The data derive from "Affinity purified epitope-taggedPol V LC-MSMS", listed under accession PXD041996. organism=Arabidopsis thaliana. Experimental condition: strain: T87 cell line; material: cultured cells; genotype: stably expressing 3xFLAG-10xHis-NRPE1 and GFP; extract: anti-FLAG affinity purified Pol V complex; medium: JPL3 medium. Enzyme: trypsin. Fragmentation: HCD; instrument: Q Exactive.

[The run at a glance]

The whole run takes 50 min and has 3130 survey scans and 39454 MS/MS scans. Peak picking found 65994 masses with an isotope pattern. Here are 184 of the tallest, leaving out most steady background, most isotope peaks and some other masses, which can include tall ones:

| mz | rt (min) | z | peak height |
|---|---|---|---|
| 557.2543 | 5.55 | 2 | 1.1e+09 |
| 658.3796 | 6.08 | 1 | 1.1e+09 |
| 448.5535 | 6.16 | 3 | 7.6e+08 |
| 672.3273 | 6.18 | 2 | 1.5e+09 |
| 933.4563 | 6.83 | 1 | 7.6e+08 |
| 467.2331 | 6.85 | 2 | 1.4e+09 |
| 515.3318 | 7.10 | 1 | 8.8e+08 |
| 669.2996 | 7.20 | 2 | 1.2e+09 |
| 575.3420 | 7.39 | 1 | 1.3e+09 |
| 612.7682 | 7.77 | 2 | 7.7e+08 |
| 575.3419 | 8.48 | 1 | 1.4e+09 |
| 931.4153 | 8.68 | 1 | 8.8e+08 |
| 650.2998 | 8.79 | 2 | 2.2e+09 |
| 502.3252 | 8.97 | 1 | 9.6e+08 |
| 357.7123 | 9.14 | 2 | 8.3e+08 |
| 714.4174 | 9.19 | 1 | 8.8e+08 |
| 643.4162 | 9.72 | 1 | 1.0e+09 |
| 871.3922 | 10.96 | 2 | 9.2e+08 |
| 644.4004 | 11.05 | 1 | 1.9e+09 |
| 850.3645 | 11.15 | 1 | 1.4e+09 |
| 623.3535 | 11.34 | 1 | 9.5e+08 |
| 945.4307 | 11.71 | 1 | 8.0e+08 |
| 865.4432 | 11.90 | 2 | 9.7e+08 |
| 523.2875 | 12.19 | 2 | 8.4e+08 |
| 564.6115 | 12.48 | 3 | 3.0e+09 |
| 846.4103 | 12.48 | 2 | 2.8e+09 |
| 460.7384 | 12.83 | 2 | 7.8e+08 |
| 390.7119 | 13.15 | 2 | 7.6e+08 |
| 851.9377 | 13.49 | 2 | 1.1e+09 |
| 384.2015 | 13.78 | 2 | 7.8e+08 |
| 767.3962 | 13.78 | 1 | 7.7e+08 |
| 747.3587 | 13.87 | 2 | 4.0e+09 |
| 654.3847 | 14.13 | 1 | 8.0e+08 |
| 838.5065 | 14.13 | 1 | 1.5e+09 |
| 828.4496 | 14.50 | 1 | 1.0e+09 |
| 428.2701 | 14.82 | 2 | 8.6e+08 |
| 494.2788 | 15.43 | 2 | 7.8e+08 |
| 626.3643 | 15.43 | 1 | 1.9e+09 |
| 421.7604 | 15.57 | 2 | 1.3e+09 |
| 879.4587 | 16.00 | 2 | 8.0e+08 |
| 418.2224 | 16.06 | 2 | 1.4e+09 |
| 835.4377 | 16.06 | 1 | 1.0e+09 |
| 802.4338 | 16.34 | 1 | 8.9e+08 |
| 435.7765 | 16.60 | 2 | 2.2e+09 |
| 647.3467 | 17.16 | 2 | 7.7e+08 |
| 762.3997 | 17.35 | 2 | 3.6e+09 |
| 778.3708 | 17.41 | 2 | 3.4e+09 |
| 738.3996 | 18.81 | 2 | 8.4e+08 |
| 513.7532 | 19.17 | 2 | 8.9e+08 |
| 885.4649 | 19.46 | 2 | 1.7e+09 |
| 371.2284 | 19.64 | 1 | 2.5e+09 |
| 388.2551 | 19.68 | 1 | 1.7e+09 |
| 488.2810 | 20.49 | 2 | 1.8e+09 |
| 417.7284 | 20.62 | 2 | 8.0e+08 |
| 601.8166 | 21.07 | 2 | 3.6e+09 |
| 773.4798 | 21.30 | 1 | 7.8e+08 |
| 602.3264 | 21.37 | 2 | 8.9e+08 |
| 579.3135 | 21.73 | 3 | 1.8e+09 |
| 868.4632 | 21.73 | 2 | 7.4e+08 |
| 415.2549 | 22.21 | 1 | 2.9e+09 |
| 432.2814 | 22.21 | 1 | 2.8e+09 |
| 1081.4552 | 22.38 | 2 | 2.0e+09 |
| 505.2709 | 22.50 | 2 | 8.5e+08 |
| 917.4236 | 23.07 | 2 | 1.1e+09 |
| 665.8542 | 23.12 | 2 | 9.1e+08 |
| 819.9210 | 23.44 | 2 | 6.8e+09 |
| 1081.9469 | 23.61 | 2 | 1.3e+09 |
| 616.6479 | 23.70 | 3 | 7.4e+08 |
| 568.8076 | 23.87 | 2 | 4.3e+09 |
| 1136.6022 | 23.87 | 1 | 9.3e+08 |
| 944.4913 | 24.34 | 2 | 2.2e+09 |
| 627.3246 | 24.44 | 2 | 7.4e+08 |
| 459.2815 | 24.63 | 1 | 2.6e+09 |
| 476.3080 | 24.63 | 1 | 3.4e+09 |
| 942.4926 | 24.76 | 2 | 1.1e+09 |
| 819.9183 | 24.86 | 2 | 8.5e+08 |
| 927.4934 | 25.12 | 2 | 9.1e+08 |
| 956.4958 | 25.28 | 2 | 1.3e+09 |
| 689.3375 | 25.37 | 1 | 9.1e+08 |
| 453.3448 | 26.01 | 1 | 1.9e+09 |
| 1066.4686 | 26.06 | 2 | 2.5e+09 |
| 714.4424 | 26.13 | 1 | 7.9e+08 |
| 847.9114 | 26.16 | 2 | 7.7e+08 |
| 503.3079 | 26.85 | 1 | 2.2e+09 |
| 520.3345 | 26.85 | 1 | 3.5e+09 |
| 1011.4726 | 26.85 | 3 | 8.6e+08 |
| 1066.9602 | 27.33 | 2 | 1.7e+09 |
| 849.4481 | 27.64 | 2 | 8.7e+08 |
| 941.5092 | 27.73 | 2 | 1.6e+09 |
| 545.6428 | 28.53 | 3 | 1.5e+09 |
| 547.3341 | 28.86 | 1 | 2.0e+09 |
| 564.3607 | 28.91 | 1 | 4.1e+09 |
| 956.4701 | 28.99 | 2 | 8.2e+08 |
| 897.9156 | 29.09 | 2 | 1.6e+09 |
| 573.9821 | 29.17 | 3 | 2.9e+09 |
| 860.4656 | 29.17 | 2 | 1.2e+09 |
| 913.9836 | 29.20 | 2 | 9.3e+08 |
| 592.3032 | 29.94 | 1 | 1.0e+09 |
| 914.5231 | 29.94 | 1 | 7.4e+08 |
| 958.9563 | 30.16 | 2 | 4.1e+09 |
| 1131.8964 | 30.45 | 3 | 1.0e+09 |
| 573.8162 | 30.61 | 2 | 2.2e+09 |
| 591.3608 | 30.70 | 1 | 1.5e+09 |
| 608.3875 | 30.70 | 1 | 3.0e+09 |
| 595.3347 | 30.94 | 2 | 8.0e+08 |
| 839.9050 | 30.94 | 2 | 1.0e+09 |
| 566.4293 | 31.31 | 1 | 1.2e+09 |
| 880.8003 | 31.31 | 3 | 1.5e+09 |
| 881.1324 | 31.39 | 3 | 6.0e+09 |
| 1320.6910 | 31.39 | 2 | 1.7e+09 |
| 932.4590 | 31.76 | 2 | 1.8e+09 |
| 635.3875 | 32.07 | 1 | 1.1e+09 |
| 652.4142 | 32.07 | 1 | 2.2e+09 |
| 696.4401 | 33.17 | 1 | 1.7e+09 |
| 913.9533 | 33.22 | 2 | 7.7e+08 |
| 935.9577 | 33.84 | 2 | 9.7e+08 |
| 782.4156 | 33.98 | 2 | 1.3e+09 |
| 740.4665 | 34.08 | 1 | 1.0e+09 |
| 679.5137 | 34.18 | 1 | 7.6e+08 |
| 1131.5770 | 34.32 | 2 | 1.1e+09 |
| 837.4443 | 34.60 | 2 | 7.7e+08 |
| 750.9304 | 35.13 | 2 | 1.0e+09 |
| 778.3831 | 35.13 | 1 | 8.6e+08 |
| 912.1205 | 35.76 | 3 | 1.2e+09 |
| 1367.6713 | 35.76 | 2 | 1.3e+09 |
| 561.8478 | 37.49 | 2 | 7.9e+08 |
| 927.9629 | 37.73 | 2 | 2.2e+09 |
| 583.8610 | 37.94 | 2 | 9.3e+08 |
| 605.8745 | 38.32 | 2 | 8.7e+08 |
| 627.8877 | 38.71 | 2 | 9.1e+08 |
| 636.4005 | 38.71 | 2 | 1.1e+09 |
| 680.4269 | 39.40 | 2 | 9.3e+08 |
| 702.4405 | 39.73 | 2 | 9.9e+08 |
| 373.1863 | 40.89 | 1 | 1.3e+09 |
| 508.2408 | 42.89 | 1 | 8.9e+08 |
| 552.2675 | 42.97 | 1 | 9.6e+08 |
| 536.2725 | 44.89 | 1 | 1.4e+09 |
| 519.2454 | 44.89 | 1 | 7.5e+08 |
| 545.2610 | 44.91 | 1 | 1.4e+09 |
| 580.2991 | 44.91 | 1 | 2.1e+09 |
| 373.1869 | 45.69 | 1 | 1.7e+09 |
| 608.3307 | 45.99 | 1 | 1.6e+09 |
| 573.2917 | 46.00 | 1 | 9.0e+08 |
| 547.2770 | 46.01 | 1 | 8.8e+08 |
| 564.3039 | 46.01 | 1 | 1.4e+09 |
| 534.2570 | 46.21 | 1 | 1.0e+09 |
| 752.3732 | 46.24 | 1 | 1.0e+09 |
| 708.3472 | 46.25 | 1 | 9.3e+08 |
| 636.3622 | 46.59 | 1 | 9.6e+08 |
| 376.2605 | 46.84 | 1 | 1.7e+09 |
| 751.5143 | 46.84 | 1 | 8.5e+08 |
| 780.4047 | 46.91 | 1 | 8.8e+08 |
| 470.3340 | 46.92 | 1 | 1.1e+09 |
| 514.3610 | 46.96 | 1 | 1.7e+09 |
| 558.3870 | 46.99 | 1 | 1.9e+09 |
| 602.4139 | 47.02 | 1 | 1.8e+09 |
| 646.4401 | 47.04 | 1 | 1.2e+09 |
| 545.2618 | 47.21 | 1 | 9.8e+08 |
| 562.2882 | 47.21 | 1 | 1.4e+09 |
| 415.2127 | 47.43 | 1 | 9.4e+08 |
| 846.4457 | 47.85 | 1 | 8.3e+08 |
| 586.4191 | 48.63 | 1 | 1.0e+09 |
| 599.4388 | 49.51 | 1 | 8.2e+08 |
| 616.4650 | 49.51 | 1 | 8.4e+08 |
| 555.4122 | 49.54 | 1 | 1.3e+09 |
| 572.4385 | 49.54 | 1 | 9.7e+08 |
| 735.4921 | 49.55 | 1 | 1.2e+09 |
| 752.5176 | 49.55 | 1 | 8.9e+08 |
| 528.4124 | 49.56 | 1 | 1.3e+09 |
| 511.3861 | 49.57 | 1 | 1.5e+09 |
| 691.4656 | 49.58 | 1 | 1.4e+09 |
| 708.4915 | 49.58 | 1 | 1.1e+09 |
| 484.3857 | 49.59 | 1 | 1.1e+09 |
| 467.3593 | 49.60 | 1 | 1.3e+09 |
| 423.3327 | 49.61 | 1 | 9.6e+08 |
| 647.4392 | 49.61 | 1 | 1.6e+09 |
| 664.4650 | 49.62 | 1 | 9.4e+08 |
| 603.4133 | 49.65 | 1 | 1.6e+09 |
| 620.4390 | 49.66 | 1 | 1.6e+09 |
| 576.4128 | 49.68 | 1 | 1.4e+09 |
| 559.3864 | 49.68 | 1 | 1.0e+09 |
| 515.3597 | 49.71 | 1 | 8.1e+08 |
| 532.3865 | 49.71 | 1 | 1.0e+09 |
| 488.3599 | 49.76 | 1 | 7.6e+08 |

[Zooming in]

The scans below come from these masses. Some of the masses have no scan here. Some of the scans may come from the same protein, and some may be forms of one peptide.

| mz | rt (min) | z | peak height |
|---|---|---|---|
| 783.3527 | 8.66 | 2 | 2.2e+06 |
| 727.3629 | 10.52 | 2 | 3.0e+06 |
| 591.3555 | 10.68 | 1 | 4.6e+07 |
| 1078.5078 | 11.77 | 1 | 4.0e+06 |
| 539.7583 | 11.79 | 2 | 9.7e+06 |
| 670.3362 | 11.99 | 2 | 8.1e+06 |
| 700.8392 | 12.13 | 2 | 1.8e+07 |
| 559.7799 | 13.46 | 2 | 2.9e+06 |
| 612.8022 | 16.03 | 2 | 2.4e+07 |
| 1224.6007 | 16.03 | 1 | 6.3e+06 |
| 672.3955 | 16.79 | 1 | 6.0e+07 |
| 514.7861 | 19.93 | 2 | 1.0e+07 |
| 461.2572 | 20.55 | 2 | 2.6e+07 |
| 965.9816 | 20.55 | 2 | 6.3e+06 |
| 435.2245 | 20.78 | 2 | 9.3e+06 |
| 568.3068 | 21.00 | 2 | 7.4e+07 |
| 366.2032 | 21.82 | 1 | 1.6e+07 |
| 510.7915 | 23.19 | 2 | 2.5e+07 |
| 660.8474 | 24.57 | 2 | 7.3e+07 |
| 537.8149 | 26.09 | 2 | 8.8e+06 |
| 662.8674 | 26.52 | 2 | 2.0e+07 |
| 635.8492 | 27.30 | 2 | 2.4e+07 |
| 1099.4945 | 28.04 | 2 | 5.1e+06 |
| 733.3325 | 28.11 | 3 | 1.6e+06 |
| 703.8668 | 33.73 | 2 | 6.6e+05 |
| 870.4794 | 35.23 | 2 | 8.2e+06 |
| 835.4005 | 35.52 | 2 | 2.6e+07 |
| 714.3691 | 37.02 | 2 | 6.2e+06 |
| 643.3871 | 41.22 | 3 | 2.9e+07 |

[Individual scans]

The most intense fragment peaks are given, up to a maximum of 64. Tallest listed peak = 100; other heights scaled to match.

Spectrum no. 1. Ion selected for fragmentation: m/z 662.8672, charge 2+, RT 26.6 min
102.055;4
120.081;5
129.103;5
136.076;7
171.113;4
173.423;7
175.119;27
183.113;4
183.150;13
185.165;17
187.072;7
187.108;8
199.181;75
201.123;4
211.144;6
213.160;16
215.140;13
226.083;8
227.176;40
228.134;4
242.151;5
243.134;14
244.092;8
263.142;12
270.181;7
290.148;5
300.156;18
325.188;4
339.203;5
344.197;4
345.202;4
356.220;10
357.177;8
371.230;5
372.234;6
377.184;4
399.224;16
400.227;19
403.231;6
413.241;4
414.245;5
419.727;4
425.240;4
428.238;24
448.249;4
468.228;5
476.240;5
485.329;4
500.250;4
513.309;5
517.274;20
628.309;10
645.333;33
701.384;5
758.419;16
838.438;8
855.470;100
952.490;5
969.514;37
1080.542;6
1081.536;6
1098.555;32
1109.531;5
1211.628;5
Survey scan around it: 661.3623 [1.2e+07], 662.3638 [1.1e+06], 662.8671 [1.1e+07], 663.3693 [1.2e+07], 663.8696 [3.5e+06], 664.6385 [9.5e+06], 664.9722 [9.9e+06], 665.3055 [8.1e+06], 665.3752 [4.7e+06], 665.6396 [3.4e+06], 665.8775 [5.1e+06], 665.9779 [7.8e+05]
Interpreted peaks: [(102.055, "immonium E"), (175.119, "y1+"), (183.150, "PI-CO internal"), (199.181, "a2+"), (211.144, "PI internal"), (215.140, "LE-CO internal"), (226.083, "EN-H2O internal"), (227.176, "b2+"), (228.134, "NL internal"), (242.151, "IQ internal"), (243.134, "LE internal"), (244.092, "EN internal"), (290.148, "y2+"), (325.188, "NPI internal"), (339.203, "PIQ internal"), (356.220, "b3+"), (357.177, "LEN internal"), (403.231, "y3+"), (419.727, "y7-NH3++"), (428.238, "y7++"), (500.250, "y4-NH3+"), (517.274, "y4+"), (628.309, "y5-NH3+"), (645.333, "y5+"), (758.419, "y6+"), (838.438, "y7-NH3+"), (855.470, "y7+"), (952.490, "y8-NH3+"), (969.514, "y8+"), (1080.542, "y9-H2O+"), (1081.536, "y9-NH3+"), (1098.555, "y9+")]
Ranking:
  ILENPIQNLDR: 0.99
Protein: Pre-mRNA-processing factor 39-1 (PRP39-1, Q93ZR3)

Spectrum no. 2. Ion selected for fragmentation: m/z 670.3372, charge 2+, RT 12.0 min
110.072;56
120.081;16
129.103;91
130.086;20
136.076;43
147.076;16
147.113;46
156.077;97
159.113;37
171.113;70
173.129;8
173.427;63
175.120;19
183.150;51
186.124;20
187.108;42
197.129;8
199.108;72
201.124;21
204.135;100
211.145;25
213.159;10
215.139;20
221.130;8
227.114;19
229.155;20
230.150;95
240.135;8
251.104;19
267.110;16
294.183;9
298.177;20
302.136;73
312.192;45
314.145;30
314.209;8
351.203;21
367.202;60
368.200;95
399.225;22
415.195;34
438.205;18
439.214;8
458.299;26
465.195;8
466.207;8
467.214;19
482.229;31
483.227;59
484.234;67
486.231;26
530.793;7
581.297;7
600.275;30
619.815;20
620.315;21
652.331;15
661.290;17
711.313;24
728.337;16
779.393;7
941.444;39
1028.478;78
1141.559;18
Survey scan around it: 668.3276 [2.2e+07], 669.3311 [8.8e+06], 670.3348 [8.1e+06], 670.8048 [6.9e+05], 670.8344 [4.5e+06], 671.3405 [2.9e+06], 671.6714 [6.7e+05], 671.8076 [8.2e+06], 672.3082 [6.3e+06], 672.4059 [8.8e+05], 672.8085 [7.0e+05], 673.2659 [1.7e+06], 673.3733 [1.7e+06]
Interpreted peaks: [(110.072, "immonium H"), (156.077, "y1+"), (171.113, "a2+"), (199.108, "b2+"), (227.114, "y2+"), (294.183, "b3-H2O+"), (298.177, "PIS internal"), (312.192, "b3+"), (314.145, "y3+"), (399.225, "b4+"), (415.195, "y4+"), (486.231, "y5+"), (600.275, "y6+"), (619.815, "y13++"), (620.315, "y13++ iso1"), (711.313, "y7-NH3+"), (728.337, "y7+"), (941.444, "y10+"), (1028.478, "y11+"), (1141.559, "y12+")]
Ranking:
  TPISGGVQNATSAH: 0.99
Protein: CREG-like beta-barrel domain-containing protein (AXX17_At3g22590, A0A178VLY9)

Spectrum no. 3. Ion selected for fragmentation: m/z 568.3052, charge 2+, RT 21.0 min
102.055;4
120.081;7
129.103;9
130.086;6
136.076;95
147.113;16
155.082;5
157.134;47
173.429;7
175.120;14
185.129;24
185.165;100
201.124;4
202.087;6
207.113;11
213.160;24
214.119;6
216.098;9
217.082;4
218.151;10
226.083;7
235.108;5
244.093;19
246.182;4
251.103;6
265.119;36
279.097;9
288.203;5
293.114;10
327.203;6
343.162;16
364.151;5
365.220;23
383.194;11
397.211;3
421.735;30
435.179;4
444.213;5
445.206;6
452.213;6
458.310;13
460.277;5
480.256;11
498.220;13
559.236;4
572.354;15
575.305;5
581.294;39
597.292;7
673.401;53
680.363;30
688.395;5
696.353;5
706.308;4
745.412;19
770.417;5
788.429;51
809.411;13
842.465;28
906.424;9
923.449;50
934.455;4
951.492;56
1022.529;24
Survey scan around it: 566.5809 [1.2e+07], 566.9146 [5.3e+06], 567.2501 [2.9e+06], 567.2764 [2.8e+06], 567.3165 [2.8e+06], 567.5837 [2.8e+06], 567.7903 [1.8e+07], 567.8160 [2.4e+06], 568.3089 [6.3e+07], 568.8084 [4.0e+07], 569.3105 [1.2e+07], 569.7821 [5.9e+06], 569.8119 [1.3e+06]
Interpreted peaks: [(136.076, "immonium Y"), (157.134, "a2+"), (175.120, "y1+"), (185.129, "b2+"), (288.203, "y2+"), (445.206, "b4-H2O+"), (458.310, "y4+"), (572.354, "y5+"), (673.401, "y6+"), (770.417, "y7-H2O+"), (788.429, "y7+"), (951.492, "y8+"), (1022.529, "y9+")]
Ranking:
  LAYDTNGIIR: 0.90
Protein: transaldolase (At1g12230, F4IC59)

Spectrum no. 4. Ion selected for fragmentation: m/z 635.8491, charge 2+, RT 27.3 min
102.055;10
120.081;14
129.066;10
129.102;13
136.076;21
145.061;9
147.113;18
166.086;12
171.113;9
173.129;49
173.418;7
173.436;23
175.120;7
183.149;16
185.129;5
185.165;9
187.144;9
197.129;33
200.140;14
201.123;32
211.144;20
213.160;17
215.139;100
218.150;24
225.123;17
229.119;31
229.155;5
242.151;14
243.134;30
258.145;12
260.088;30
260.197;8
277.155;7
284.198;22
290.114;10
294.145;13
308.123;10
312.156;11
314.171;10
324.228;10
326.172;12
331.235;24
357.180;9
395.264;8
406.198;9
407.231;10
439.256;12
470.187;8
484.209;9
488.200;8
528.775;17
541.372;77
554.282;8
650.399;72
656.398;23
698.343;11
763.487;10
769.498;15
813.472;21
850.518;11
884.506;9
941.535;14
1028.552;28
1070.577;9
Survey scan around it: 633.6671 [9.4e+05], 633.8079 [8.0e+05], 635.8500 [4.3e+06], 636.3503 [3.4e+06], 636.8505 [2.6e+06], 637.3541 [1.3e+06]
Interpreted peaks: [(102.055, "a1+"), (129.102, "y1-H2O+"), (147.113, "y1+"), (200.140, "y2-H2O+"), (201.123, "y2-NH3+"), (215.139, "a2+"), (218.150, "y2+"), (225.123, "b2-H2O+"), (243.134, "b2+"), (258.145, "LSG internal"), (260.088, "SGD internal"), (312.156, "b3-H2O+"), (324.228, "PII internal"), (326.172, "LDP internal"), (331.235, "y3+"), (395.264, "PIIA internal"), (439.256, "LDPI internal"), (484.209, "b5-H2O+"), (541.372, "y5+"), (656.398, "y6+"), (884.506, "y8+"), (941.535, "y9+"), (1028.552, "y10+")]
Ranking:
  ELSGDLDPIIAK: 0.99
Protein: Uncharacterized protein (AXX17_At3g56830, A0A178VJL9)

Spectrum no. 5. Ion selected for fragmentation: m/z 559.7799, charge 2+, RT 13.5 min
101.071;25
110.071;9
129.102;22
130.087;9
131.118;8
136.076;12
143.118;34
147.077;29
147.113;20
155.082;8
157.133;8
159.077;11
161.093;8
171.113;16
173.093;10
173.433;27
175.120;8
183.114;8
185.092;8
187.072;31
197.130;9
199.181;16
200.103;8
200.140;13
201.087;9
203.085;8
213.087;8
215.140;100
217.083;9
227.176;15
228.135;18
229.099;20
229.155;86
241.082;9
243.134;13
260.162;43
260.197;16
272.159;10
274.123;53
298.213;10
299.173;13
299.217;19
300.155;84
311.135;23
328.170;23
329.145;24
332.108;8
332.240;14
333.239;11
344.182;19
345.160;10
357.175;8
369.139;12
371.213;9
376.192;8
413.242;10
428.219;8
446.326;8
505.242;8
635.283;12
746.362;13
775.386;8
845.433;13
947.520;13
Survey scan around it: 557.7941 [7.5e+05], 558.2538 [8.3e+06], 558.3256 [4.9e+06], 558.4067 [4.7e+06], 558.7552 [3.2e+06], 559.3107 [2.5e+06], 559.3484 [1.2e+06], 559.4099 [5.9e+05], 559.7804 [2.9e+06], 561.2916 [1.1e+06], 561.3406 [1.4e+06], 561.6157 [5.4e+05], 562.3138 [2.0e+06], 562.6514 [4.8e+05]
Interpreted peaks: [(129.102, "y1-H2O+"), (130.087, "y1-NH3+"), (147.113, "y1+"), (260.197, "y2+"), (274.123, "b2+"), (746.362, "y6+"), (845.433, "y7+")]
Ranking:
  IC(+57.02)VENENLK: 0.90
Protein: Histidine--tRNA ligase, cytoplasmic (At3g02760, F4IYF8)

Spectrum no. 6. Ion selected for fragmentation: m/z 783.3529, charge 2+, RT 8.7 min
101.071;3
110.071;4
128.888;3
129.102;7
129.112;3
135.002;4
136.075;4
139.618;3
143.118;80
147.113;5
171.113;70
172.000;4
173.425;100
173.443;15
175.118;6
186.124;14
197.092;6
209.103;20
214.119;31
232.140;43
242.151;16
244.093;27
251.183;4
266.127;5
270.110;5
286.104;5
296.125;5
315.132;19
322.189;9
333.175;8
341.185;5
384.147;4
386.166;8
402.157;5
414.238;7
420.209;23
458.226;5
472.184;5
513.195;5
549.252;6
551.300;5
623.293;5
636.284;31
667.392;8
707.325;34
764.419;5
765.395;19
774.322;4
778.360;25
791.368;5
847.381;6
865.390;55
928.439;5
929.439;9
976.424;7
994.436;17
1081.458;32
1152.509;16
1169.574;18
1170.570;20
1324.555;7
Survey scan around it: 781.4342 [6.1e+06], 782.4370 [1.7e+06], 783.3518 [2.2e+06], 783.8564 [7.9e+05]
Interpreted peaks: [(129.102, "y1-H2O+"), (143.118, "a2+"), (147.113, "y1+"), (171.113, "b2+"), (242.151, "b3+"), (244.093, "AGD internal"), (315.132, "AGDA internal"), (333.175, "y3+"), (420.209, "y4+"), (549.252, "y5+"), (636.284, "y6+"), (707.325, "y7+"), (778.360, "y8+"), (847.381, "y9-H2O+"), (865.390, "y9+"), (976.424, "y10-H2O+"), (994.436, "y10+"), (1081.458, "y11+"), (1152.509, "y12+"), (1324.555, "y14+")]
Ranking:
  AVAGDASESAASESGEK: 0.99
Protein: Pre-mRNA-processing factor 39-1 (PRP39-1, Q93ZR3)

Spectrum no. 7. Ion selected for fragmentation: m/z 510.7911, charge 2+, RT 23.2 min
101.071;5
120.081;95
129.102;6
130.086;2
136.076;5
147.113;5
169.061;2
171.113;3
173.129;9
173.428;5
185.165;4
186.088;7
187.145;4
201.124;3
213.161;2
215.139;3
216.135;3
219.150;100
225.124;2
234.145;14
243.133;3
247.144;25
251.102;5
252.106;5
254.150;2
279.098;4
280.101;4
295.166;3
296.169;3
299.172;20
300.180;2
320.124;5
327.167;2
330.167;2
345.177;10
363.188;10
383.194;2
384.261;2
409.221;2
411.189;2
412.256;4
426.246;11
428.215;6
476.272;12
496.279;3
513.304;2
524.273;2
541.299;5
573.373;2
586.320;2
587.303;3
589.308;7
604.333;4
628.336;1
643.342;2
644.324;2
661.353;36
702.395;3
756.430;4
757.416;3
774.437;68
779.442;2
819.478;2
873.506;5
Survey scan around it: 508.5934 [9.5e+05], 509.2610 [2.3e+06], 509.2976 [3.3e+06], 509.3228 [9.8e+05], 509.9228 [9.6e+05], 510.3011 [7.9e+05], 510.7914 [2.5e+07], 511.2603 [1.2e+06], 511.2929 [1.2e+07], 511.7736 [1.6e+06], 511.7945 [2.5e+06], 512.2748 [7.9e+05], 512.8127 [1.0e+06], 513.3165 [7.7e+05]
Interpreted peaks: [(101.071, "immonium Q"), (120.081, "immonium F"), (129.102, "y1-H2O+"), (130.086, "y1-NH3+"), (147.113, "y1+"), (171.113, "LG internal"), (185.165, "VL-CO internal"), (186.088, "GQ internal"), (213.161, "VL internal"), (215.139, "LE-CO internal"), (216.135, "y2-H2O+"), (219.150, "a2+"), (225.124, "LE-H2O internal"), (234.145, "y2+"), (243.133, "LE internal"), (247.144, "b2+"), (299.172, "LGQ internal"), (330.167, "LES internal"), (345.177, "y3-H2O+"), (363.188, "y3+"), (412.256, "LGQL internal"), (428.215, "GQLE internal"), (476.272, "y4+"), (586.320, "y5-H2O+"), (587.303, "y5-NH3+"), (604.333, "y5+"), (643.342, "y6-H2O+"), (644.324, "y6-NH3+"), (661.353, "y6+"), (756.430, "y7-H2O+"), (757.416, "y7-NH3+"), (774.437, "y7+"), (873.506, "y8+")]
Ranking:
  FVLGQLESK: 0.99
Protein: Uncharacterized protein (AXX17_At3g56830, A0A178VJL9)

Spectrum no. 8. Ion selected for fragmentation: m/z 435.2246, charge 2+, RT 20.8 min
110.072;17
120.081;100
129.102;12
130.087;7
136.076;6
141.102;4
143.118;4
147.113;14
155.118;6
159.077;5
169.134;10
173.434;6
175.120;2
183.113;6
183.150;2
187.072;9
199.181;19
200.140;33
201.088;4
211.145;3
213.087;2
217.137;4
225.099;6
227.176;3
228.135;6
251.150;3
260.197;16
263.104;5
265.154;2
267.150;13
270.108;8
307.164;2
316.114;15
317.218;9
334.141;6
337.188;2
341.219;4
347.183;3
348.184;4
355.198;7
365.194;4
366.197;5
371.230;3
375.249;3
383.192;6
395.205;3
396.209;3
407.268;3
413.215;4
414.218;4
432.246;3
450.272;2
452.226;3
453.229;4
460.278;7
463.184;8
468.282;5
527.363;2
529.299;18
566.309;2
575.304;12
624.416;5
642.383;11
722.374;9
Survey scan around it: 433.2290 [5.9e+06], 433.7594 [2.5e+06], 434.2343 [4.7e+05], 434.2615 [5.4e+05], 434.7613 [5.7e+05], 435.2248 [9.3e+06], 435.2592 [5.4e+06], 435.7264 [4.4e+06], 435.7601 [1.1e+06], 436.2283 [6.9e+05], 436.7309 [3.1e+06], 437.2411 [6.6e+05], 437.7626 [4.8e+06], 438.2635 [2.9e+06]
Interpreted peaks: [(120.081, "immonium F"), (129.102, "y1-H2O+"), (130.087, "y1-NH3+"), (147.113, "y1+"), (260.197, "y2+"), (263.104, "b2+"), (407.268, "y3+"), (463.184, "b4+")]
Ranking:
  DFEAFIK: 0.50
  none of these: 0.50
Protein: Probable phospholipid-transporting ATPase 12 (ALA12, P57792), if the peptide is right

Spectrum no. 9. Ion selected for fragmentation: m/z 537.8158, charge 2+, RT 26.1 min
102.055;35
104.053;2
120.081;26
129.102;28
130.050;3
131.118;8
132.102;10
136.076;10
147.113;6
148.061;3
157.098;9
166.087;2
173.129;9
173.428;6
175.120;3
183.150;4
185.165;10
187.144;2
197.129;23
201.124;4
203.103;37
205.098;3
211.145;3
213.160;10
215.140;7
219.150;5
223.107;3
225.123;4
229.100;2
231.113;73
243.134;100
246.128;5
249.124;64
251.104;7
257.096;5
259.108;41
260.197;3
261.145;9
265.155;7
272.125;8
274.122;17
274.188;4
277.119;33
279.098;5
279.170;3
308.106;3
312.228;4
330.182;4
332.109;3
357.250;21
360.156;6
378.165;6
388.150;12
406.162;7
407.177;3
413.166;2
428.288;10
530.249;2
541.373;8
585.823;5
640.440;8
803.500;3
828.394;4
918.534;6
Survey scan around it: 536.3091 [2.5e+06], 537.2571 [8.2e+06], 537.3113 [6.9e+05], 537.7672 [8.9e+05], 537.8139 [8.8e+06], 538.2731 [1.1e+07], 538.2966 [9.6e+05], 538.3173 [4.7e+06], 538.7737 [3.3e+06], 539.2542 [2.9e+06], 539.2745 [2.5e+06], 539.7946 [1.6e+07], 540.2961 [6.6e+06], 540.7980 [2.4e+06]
Interpreted peaks: [(129.102, "a2+"), (136.076, "immonium Y"), (147.113, "y1+"), (157.098, "b2+"), (260.197, "y2+"), (272.125, "b3+"), (357.250, "y3+"), (428.288, "y4+"), (541.373, "y5+"), (640.440, "y6+"), (803.500, "y7+"), (918.534, "y8+")]
Ranking:
  GVDYVIAPLK: 0.98
Protein: transaldolase (At1g12230, F4IC59)

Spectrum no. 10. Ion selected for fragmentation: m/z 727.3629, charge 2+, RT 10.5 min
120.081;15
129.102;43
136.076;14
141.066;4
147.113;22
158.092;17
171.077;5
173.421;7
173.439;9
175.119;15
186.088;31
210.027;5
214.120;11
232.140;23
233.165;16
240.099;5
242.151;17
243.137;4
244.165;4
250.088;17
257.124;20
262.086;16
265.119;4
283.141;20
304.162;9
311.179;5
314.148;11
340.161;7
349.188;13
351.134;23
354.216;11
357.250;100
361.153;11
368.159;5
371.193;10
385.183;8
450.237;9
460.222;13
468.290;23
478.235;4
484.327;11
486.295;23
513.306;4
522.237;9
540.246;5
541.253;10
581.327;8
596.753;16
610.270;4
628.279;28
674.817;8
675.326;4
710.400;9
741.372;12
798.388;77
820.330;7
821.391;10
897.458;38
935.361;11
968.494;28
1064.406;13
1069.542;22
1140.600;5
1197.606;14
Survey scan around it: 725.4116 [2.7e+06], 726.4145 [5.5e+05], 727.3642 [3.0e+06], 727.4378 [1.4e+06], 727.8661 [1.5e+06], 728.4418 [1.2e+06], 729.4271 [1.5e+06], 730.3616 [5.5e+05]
Interpreted peaks: [(158.092, "a2+"), (175.119, "y1+"), (186.088, "b2+"), (232.140, "y2+"), (240.099, "b3-NH3+"), (257.124, "b3+"), (314.148, "b4+"), (368.159, "b5-NH3+"), (385.183, "b5+"), (540.246, "b7-NH3+"), (541.253, "y5+"), (610.270, "y6-H2O+"), (628.279, "y6+"), (741.372, "y7+"), (798.388, "y8+"), (897.458, "y9+"), (968.494, "y10+"), (1069.542, "y11+"), (1197.606, "y13+")]
Ranking:
  NAAGATAVGLSGHDGR: 0.99
Protein: Acetylglutamate kinase, chloroplastic (NAGK, Q9SCL7)

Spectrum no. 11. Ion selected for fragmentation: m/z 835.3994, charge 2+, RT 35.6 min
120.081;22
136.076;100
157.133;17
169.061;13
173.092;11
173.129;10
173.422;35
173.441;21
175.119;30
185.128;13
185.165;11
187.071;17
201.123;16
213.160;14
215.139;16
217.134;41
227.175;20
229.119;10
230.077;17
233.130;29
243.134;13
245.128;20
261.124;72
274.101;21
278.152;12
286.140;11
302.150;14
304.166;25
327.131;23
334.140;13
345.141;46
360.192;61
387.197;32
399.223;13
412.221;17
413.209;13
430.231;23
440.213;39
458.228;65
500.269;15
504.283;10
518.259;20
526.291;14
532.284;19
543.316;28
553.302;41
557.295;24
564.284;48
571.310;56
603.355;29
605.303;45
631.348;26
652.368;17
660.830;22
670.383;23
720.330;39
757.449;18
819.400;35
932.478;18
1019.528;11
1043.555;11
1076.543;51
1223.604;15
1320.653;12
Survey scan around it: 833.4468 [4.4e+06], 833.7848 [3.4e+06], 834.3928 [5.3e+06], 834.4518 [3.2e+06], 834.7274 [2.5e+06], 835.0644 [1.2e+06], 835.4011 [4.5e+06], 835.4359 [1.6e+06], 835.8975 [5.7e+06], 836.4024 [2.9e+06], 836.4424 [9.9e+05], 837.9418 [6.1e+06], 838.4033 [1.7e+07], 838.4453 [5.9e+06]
Interpreted peaks: [(120.081, "immonium F"), (136.076, "immonium Y"), (169.061, "b2-H2O+"), (175.119, "y1+"), (187.071, "b2+"), (302.150, "PFG internal"), (334.140, "DFA internal"), (387.197, "y3+"), (458.228, "y4+"), (605.303, "y5+"), (660.830, "y12++"), (720.330, "y6+"), (819.400, "y7+"), (932.478, "y8+"), (1019.528, "y9+"), (1076.543, "y10+"), (1223.604, "y11+"), (1320.653, "y12+")]
Ranking:
  EGYPFGSLVDFAPDR: 0.99
Protein: CREG-like beta-barrel domain-containing protein (AXX17_At3g22590, A0A178VLY9)

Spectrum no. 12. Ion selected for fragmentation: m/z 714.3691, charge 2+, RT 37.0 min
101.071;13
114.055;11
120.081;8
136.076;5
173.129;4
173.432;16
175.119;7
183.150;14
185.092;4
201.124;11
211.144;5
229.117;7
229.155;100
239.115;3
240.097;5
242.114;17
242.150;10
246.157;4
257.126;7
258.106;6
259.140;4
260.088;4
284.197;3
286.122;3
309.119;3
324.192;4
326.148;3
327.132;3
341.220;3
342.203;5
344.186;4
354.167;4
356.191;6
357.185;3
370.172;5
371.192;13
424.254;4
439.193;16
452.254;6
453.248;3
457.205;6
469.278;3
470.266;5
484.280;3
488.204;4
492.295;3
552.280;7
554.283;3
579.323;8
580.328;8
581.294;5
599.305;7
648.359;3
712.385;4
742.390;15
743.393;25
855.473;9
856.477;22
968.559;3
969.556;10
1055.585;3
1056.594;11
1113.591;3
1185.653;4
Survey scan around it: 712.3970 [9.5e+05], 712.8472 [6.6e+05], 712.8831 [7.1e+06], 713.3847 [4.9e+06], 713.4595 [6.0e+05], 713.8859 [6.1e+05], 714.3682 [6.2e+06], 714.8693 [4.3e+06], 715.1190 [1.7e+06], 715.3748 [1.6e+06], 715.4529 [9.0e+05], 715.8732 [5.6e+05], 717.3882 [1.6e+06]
Interpreted peaks: [(101.071, "immonium Q"), (201.124, "a2+"), (211.144, "y2-H2O+"), (229.117, "b2+"), (229.155, "y2+"), (260.088, "SGD internal"), (324.192, "b3-H2O+"), (341.220, "VLQ internal"), (342.203, "b3+"), (344.186, "y3+"), (371.192, "LQE internal"), (452.254, "b4-H2O+"), (470.266, "b4+"), (484.280, "LQEL internal"), (554.283, "y5-H2O+"), (581.294, "b5-H2O+"), (599.305, "b5+"), (712.385, "b6+")]
Ranking:
  EVLQELSGDLDPI: 0.99
Protein: Uncharacterized protein (AXX17_At3g56830, A0A178VJL9)

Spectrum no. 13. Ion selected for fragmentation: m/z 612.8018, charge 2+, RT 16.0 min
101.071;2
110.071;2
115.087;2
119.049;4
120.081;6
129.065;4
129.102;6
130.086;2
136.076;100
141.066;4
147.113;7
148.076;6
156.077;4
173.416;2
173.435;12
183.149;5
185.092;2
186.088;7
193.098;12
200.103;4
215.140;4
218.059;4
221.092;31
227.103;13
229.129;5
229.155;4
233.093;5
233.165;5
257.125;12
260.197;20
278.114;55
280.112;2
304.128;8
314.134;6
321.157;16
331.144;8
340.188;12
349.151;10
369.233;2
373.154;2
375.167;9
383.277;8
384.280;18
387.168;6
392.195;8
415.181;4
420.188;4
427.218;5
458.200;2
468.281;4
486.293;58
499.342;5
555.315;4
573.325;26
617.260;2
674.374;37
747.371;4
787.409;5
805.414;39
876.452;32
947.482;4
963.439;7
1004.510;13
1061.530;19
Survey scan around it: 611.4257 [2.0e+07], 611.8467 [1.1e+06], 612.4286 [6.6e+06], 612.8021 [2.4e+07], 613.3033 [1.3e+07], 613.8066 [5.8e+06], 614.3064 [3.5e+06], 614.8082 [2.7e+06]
Interpreted peaks: [(101.071, "GA-CO internal"), (129.065, "GA internal"), (129.102, "y1-H2O+"), (130.086, "y1-NH3+"), (136.076, "immonium Y"), (147.113, "y1+"), (185.092, "SP internal"), (186.088, "GGA internal"), (193.098, "a2+"), (200.103, "GAA internal"), (221.092, "b2+"), (227.103, "PE internal"), (257.125, "GGAA internal"), (260.197, "y2+"), (278.114, "b3+"), (314.134, "SPE internal"), (321.157, "a4+"), (331.144, "b4-H2O+"), (340.188, "PEL internal"), (349.151, "b4+"), (392.195, "a5+"), (415.181, "TSPE internal"), (420.188, "b5+"), (427.218, "SPEL internal"), (468.281, "y4-H2O+"), (486.293, "y4+"), (555.315, "y5-H2O+"), (573.325, "y5+"), (674.374, "y6+"), (787.409, "y7-H2O+"), (805.414, "y7+"), (876.452, "y8+"), (947.482, "y9+"), (1004.510, "y10+"), (1061.530, "y11+")]
Ranking:
  YGGAAMTSPELK: 0.99
Protein: Acetylglutamate kinase, chloroplastic (NAGK, Q9SCL7)

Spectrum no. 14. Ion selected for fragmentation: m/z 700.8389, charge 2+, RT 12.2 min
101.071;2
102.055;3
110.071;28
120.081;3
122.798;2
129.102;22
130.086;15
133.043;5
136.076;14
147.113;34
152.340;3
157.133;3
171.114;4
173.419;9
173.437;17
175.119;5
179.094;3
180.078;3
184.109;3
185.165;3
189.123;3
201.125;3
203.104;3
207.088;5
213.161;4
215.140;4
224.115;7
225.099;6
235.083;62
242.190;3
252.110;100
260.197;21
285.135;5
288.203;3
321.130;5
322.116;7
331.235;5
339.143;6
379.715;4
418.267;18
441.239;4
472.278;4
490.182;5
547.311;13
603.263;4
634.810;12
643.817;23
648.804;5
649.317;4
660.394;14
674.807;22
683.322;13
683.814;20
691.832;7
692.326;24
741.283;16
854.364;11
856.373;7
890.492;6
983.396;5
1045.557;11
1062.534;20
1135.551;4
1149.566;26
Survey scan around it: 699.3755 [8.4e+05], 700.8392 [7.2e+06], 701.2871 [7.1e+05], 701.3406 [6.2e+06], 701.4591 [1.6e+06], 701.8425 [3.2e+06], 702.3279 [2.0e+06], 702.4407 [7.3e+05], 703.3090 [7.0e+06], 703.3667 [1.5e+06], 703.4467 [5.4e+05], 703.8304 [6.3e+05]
Interpreted peaks: [(102.055, "immonium E"), (110.071, "immonium H"), (129.102, "y1-H2O+"), (130.086, "y1-NH3+"), (147.113, "y1+"), (207.088, "HS-H2O internal"), (224.115, "a2+"), (225.099, "HS internal"), (235.083, "b2-NH3+"), (252.110, "b2+"), (260.197, "y2+"), (321.130, "b3-H2O+"), (322.116, "b3-NH3+"), (331.235, "y3+"), (339.143, "b3+"), (418.267, "y4+"), (547.311, "y5+"), (634.810, "y12-H2O++"), (643.817, "y12++"), (660.394, "y6+"), (691.832, "precursor-H2O++"), (692.326, "precursor-NH3++"), (741.283, "b7+"), (854.364, "b8+"), (890.492, "y8+"), (1062.534, "y10+"), (1149.566, "y11+")]
Ranking:
  NHSGDTEIESAIK: 0.99
Protein: transaldolase (At1g12230, F4IC59)

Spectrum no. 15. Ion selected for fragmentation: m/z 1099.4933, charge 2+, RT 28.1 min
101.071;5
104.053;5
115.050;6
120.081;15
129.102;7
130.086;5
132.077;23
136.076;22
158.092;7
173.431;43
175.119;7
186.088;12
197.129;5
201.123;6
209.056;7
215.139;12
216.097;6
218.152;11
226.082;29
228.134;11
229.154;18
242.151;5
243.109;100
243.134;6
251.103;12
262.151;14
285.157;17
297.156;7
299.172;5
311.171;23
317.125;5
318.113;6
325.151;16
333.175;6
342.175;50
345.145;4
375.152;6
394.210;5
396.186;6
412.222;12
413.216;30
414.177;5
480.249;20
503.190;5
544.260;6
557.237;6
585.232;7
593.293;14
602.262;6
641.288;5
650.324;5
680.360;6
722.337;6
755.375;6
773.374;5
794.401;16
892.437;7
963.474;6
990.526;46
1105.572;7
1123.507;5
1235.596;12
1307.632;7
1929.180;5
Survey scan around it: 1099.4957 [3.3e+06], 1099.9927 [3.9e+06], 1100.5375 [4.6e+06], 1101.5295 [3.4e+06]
Interpreted peaks: [(104.053, "immonium M"), (158.092, "a2+"), (175.119, "y1+"), (186.088, "b2+"), (262.151, "y2+"), (285.157, "b3+"), (585.232, "b6-NH3+"), (593.293, "y5+"), (602.262, "b6+"), (722.337, "y6+"), (892.437, "y8+"), (963.474, "y9+"), (1123.507, "y10+")]
Ranking:
  NAVDMALADSSC(+57.02)AGLETTESR: 0.90
Protein: transaldolase (At1g12230, F4IC59)

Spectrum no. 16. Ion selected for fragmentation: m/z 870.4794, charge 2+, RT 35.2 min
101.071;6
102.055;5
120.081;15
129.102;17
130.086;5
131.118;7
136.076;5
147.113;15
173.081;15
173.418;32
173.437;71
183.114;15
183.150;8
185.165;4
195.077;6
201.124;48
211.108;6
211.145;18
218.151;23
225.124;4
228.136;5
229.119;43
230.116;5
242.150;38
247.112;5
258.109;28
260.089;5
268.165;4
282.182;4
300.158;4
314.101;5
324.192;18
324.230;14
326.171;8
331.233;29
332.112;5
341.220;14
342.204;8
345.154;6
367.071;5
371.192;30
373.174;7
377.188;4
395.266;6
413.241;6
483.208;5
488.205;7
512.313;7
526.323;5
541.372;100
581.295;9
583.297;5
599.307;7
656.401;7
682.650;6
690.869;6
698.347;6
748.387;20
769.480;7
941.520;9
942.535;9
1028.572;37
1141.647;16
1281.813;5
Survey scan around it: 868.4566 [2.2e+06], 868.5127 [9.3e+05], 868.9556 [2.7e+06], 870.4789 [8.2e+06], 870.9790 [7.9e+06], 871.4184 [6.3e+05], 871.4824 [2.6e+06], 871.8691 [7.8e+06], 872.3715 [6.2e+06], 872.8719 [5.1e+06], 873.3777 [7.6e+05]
Compared with scan 12, the neutral mass is about 312.22 Da heavier. Recurring here: scan 12's b2+, b3+ and b5+. Moved by the same mass: that scan's y2+ to 541.372 (y5+ here), y3+ to 656.401 (y6+ here).
Interpreted peaks: [(101.071, "immonium Q"), (102.055, "a1+"), (129.102, "y1-H2O+"), (130.086, "y1-NH3+"), (147.113, "y1+"), (183.150, "PI-CO internal"), (201.124, "a2+"), (211.108, "b2-H2O+"), (211.145, "PI internal"), (218.151, "y2+"), (229.119, "b2+"), (230.116, "QE-CO internal"), (242.150, "LQ internal"), (258.109, "QE internal"), (260.089, "SGD internal"), (324.192, "b3-H2O+"), (324.230, "PII internal"), (326.171, "LDP internal"), (331.233, "y3+"), (341.220, "VLQ internal"), (342.204, "b3+"), (371.192, "LQE internal"), (373.174, "LSGD internal"), (395.266, "PIIA internal"), (541.372, "y5+"), (581.295, "b5-H2O+"), (599.307, "b5+"), (656.401, "y6+"), (690.869, "y13-H2O++"), (769.480, "y7+"), (1028.572, "y10+"), (1141.647, "y11+")]
Ranking:
  EVLQELSGDLDPIIAK: 0.99
Protein: Uncharacterized protein (AXX17_At3g56830, A0A178VJL9)

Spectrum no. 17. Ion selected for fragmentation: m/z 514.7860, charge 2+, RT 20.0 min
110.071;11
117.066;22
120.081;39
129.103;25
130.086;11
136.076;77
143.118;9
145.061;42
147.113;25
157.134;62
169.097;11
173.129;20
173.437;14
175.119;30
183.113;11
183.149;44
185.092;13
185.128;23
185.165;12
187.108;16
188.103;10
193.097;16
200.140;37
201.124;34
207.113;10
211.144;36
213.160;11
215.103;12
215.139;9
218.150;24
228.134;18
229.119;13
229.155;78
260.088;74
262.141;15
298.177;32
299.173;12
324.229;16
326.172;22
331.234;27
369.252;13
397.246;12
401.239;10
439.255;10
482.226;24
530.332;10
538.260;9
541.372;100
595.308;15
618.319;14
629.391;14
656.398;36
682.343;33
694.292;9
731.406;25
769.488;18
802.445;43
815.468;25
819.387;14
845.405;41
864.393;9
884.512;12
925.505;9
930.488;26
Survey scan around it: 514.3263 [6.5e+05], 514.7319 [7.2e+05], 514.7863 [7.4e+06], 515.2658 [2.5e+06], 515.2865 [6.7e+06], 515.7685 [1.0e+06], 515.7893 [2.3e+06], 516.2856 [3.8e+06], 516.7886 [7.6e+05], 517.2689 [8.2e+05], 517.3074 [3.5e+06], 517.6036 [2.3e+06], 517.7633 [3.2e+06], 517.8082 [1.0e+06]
Compared with scan 4, the neutral mass is about 242.13 Da lighter. The peaks in common include scan 4's y1+, y2+, y3+, y5+, y6+ and y8+.
Interpreted peaks: [(117.066, "a2+"), (129.103, "y1-H2O+"), (130.086, "y1-NH3+"), (145.061, "b2+"), (147.113, "y1+"), (200.140, "y2-H2O+"), (201.124, "y2-NH3+"), (218.150, "y2+"), (260.088, "b3+"), (324.229, "PII internal"), (326.172, "LDP internal"), (331.234, "y3+"), (439.255, "LDPI internal"), (541.372, "y5+"), (656.398, "y6+"), (769.488, "y7+"), (884.512, "y8+")]
Ranking:
  SGDLDPIIAK: 0.99
Protein: Uncharacterized protein (AXX17_At3g56830, A0A178VJL9)

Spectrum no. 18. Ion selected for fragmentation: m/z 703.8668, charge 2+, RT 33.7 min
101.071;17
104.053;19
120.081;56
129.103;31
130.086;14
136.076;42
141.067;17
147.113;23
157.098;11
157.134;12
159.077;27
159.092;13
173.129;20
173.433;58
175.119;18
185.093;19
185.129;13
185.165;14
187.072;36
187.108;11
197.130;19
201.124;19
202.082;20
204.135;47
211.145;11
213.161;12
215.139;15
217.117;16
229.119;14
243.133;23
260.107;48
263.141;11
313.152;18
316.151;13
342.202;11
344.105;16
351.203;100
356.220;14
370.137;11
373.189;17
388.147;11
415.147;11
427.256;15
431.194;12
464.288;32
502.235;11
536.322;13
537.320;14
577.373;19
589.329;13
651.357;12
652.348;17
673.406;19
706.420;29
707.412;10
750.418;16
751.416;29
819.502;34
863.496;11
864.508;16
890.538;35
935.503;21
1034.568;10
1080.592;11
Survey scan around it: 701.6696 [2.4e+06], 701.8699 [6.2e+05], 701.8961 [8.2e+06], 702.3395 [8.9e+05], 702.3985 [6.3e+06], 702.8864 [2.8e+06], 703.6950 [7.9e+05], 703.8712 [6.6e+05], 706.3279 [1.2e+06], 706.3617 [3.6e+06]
Interpreted peaks: [(120.081, "immonium F"), (129.103, "y1-H2O+"), (130.086, "y1-NH3+"), (147.113, "y1+"), (159.077, "a2+"), (187.072, "b2+"), (187.108, "y2-NH3+"), (204.135, "y2+"), (351.203, "y3+"), (356.220, "LEL internal"), (370.137, "b4-H2O+"), (388.147, "b4+"), (427.256, "ALEL internal"), (464.288, "y4+"), (577.373, "y5+"), (706.420, "y6+"), (819.502, "y7+"), (890.538, "y8+")]
Ranking:
  GESNQ(+0.98)ALELIFGK: 0.65
  GESNQALELIFGK via the M+1 peak: 0.20
  none of these: 0.15
Protein: E3 ubiquitin-protein ligase UPL1 (UPL1, Q8GY23)

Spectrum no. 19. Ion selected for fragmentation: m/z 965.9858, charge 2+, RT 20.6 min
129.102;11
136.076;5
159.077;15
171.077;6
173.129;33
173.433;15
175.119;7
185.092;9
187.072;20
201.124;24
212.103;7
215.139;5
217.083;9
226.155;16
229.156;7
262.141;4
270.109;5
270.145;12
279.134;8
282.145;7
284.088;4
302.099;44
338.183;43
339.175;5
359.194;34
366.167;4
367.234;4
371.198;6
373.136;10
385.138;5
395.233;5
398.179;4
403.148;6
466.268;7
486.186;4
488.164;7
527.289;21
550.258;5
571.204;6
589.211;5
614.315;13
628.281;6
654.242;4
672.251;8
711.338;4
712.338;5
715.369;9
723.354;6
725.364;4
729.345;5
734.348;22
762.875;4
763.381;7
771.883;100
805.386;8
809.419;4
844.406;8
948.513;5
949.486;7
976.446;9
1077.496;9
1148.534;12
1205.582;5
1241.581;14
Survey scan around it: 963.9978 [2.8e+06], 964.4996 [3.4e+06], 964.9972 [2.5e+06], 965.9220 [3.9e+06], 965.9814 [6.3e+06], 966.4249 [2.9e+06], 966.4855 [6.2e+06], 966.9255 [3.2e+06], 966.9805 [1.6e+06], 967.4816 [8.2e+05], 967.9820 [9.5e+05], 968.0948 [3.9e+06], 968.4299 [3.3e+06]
Interpreted peaks: [(136.076, "immonium Y"), (159.077, "TG internal"), (173.129, "a2+"), (175.119, "y1+"), (185.092, "PS internal"), (201.124, "b2+"), (270.145, "b3-H2O+"), (282.145, "PPS internal"), (338.183, "y2+"), (395.233, "PPSI internal"), (466.268, "PPSIA internal"), (550.258, "y4+"), (723.354, "y14++"), (734.348, "y6+"), (762.875, "y15-H2O++"), (763.381, "y15-H2O++ iso1"), (771.883, "y15++"), (805.386, "y7+"), (976.446, "y9+"), (1077.496, "y10+"), (1148.534, "y11+")]
Ranking:
  TVSTPPSIATGNAPSPDYR: 0.99
Protein: Acetylglutamate kinase, chloroplastic (NAGK, Q9SCL7)

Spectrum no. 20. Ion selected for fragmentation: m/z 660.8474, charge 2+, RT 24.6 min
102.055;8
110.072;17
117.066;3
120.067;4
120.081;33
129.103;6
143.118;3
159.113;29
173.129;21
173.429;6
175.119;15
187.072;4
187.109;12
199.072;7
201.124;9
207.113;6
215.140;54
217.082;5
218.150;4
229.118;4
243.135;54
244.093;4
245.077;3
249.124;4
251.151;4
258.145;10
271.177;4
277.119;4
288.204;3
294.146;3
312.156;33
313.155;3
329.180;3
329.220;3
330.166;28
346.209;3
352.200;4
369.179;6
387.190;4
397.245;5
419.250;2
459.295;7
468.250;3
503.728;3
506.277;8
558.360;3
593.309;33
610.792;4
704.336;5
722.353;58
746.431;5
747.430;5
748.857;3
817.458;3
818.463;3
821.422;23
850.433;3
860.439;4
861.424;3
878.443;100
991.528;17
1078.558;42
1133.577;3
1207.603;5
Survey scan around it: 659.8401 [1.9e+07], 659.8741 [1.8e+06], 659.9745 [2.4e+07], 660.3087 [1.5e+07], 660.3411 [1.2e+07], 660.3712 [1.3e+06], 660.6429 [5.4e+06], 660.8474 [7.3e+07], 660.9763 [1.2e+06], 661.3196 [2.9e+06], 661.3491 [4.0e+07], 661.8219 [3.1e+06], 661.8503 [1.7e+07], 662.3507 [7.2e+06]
Interpreted peaks: [(102.055, "immonium E"), (173.129, "SL-CO internal"), (175.119, "y1+"), (199.072, "ES-H2O internal"), (201.124, "SL internal"), (215.140, "a2+"), (217.082, "ES internal"), (229.118, "VE internal"), (243.135, "b2+"), (258.145, "SLG internal"), (271.177, "y2-NH3+"), (288.204, "y2+"), (312.156, "b3-H2O+"), (330.166, "b3+"), (387.190, "ESLG internal"), (506.277, "y4+"), (593.309, "y5+"), (704.336, "y6-H2O+"), (722.353, "y6+"), (821.422, "y7+"), (860.439, "y8-H2O+"), (861.424, "y8-NH3+"), (878.443, "y8+"), (991.528, "y9+"), (1078.558, "y10+"), (1207.603, "y11+")]
Ranking:
  IESLGVESSMIR: 0.99
Protein: Uncharacterized protein (AXX17_At3g56830, A0A178VJL9)

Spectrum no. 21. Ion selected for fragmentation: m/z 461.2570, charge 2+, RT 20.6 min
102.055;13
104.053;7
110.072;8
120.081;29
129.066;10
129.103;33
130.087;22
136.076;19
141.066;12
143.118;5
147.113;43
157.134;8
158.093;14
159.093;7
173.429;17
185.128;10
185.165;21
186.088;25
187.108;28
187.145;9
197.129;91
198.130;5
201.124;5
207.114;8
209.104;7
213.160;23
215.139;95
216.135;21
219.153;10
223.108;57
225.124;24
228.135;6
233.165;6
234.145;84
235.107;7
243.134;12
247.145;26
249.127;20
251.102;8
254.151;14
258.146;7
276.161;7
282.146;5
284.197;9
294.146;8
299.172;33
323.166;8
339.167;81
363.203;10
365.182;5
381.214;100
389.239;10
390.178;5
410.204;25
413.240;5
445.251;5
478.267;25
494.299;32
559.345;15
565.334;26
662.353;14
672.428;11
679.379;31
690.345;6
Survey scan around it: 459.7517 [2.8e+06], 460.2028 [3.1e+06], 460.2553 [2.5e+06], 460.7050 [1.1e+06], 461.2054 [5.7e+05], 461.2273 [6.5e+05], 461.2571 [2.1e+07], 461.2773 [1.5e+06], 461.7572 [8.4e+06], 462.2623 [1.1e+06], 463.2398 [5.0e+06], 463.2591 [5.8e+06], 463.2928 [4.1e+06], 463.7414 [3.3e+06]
Interpreted peaks: [(102.055, "a1+"), (120.081, "immonium F"), (129.103, "y1-H2O+"), (130.087, "y1-NH3+"), (147.113, "y1+"), (157.134, "AI-CO internal"), (158.093, "NA-CO internal"), (185.128, "AI internal"), (186.088, "NA internal"), (207.114, "FS-CO internal"), (215.139, "a2+"), (216.135, "y2-H2O+"), (225.124, "b2-H2O+"), (228.135, "LN internal"), (234.145, "y2+"), (235.107, "FS internal"), (243.134, "b2+"), (299.172, "LNA internal"), (339.167, "b3-H2O+"), (363.203, "y3-H2O+"), (381.214, "y3+"), (410.204, "b4-H2O+"), (494.299, "y4+"), (565.334, "y5+"), (662.353, "y6-NH3+"), (679.379, "y6+")]
Ranking:
  ELNAIFSK: 0.99
Protein: CREG-like beta-barrel domain-containing protein (AXX17_At3g22590, A0A178VLY9)

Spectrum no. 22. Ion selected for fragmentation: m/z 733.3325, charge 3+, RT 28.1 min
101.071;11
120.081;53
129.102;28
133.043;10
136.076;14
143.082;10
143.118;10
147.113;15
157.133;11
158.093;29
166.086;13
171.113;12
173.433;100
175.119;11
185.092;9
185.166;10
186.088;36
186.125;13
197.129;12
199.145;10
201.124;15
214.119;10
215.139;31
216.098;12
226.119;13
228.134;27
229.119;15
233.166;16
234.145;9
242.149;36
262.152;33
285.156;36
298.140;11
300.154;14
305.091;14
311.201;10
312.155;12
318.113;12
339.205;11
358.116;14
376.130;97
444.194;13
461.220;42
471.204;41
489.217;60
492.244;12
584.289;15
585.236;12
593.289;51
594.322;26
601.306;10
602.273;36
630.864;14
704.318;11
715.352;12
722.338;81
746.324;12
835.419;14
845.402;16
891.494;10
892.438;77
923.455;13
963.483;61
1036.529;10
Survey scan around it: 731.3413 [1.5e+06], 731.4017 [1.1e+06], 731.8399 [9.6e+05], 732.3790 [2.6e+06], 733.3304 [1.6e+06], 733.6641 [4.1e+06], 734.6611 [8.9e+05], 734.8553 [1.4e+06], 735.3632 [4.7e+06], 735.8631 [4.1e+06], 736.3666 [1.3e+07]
Same neutral mass as scan 15, in a different charge state and at about the same time. Recurring here: that scan's b2+, b3+, y1+, y2+, y5+, y6+, y8+ and y9+.
Interpreted peaks: [(133.043, "immonium C(cam)"), (158.093, "a2+"), (175.119, "y1+"), (186.088, "b2+"), (242.149, "AGL internal"), (262.152, "y2+"), (285.156, "b3+"), (300.154, "LAD internal"), (318.113, "DMA internal"), (376.130, "SC(+57.02)AG internal"), (492.244, "y4+"), (585.236, "b6-NH3+"), (593.289, "y5+"), (704.318, "y6-H2O+"), (715.352, "b7+"), (722.338, "y6+"), (835.419, "y7+"), (892.438, "y8+"), (963.483, "y9+")]
Ranking:
  NAVDMALADSSC(+57.02)AGLETTESR: 0.99
Protein: transaldolase (At1g12230, F4IC59)

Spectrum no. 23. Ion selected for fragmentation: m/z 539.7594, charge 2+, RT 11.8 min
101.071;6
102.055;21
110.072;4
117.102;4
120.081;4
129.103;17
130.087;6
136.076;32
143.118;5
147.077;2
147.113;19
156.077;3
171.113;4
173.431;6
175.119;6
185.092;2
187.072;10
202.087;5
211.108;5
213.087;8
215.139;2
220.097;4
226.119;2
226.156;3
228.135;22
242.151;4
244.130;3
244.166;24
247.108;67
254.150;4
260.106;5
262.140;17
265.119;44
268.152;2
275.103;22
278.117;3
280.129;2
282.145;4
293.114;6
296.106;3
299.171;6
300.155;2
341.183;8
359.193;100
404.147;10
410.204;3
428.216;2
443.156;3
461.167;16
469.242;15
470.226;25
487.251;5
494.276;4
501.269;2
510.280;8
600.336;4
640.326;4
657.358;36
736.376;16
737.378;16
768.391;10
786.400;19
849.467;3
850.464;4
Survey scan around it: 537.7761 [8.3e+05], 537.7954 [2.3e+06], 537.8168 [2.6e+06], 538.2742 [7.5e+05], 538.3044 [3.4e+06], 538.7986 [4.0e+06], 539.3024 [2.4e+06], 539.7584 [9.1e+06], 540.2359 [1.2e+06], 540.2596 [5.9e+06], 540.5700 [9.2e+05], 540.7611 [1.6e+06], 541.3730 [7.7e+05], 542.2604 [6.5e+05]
Interpreted peaks: [(101.071, "immonium Q"), (102.055, "a1+"), (129.103, "y1-H2O+"), (130.087, "y1-NH3+"), (136.076, "immonium Y"), (143.118, "GL-CO internal"), (147.113, "y1+"), (171.113, "GL internal"), (185.092, "PD-CO internal"), (187.072, "EG internal"), (213.087, "PD internal"), (226.119, "QP internal"), (242.151, "LQ internal"), (244.130, "y4++"), (262.140, "y2+"), (265.119, "a2+"), (275.103, "b2-H2O+"), (282.145, "EGL-H2O internal"), (293.114, "b2+"), (299.171, "GLQ internal"), (300.155, "EGL internal"), (341.183, "y3-H2O+"), (359.193, "y3+"), (404.147, "b3-H2O+"), (428.216, "EGLQ internal"), (461.167, "b4-H2O+"), (469.242, "y4-H2O+"), (470.226, "y4-NH3+"), (487.251, "y4+"), (600.336, "y5+"), (640.326, "y6-NH3+"), (657.358, "y6+"), (768.391, "y7-H2O+"), (786.400, "y7+")]
Ranking:
  EYEGLQPDK: 0.99
Protein: CREG-like beta-barrel domain-containing protein (AXX17_At3g22590, A0A178VLY9)

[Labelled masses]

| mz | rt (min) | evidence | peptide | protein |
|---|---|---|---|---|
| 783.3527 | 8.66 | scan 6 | AVAGDASESAASESGEK | PRP39-1 |
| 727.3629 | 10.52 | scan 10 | NAAGATAVGLSGHDGR | NAGK |
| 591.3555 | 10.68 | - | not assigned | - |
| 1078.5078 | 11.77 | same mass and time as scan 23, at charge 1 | EYEGLQPDK | CREG-like beta-barrel domain-containing protein (A0A178VLY9) |
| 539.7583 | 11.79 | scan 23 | EYEGLQPDK | CREG-like beta-barrel domain-containing protein (A0A178VLY9) |
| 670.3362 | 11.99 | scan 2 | TPISGGVQNATSAH | CREG-like beta-barrel domain-containing protein (A0A178VLY9) |
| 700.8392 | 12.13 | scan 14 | NHSGDTEIESAIK | transaldolase (F4IC59) |
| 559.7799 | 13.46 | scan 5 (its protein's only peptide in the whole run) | IC(+57.02)VENENLK | At3g02760 (rests on one peptide) |
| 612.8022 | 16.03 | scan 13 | YGGAAMTSPELK | NAGK |
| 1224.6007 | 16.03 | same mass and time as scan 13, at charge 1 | YGGAAMTSPELK | NAGK |
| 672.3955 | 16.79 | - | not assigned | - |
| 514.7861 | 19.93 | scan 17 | SGDLDPIIAK | Uncharacterized protein (A0A178VJL9) |
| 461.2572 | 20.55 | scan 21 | ELNAIFSK | CREG-like beta-barrel domain-containing protein (A0A178VLY9) |
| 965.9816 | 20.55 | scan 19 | TVSTPPSIATGNAPSPDYR | NAGK |
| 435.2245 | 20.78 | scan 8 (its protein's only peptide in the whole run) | DFEAFIK (only a guess) | ALA12, if the peptide is right (rests on one peptide) |
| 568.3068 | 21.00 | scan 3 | LAYDTNGIIR | transaldolase (F4IC59) |
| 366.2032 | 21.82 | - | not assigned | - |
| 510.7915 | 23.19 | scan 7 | FVLGQLESK | Uncharacterized protein (A0A178VJL9) |
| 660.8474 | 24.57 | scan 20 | IESLGVESSMIR | Uncharacterized protein (A0A178VJL9) |
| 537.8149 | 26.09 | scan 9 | GVDYVIAPLK | transaldolase (F4IC59) |
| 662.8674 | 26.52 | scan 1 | ILENPIQNLDR | PRP39-1 |
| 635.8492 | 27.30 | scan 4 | ELSGDLDPIIAK | Uncharacterized protein (A0A178VJL9) |
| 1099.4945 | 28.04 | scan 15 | NAVDMALADSSC(+57.02)AGLETTESR | transaldolase (F4IC59) |
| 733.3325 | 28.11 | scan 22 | NAVDMALADSSC(+57.02)AGLETTESR | transaldolase (F4IC59) |
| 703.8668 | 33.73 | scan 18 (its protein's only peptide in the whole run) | GESNQ(+0.98)ALELIFGK (uncertain) | UPL1 (rests on one peptide) |
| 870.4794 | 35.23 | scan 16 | EVLQELSGDLDPIIAK | Uncharacterized protein (A0A178VJL9) |
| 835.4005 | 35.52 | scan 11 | EGYPFGSLVDFAPDR | CREG-like beta-barrel domain-containing protein (A0A178VLY9) |
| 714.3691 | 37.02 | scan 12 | EVLQELSGDLDPI | Uncharacterized protein (A0A178VJL9) |
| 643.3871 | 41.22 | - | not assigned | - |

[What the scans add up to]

- Scans 1 and 6: 2 peptides of Pre-mRNA-processing factor 39-1 (PRP39-1, Q93ZR3). These scans cover residues 234-244 and 273-289 of its 768 residues.
- Scans 2, 11, 21 and 23: 4 peptides of CREG-like beta-barrel domain-containing protein (AXX17_At3g22590, A0A178VLY9). These scans cover residues 125-138, 171-185, 302-310 and 322-329 of its 400 residues.
- Scans 3, 9, 14, 15 and 22: 4 peptides of transaldolase (At1g12230, F4IC59). These scans cover residues 140-160, 192-201, 279-291 and 333-342 of its 427 residues.
- Scans 4, 7, 12, 16, 17 and 20: 6 peptides of Uncharacterized protein (AXX17_At3g56830, A0A178VJL9). These scans cover residues 250-261, 266-274 and 311-326 of its 347 residues.
- Scans 10, 13 and 19: 3 peptides of Acetylglutamate kinase, chloroplastic (NAGK, Q9SCL7). These scans cover residues 51-69, 92-103 and 175-190 of its 347 residues.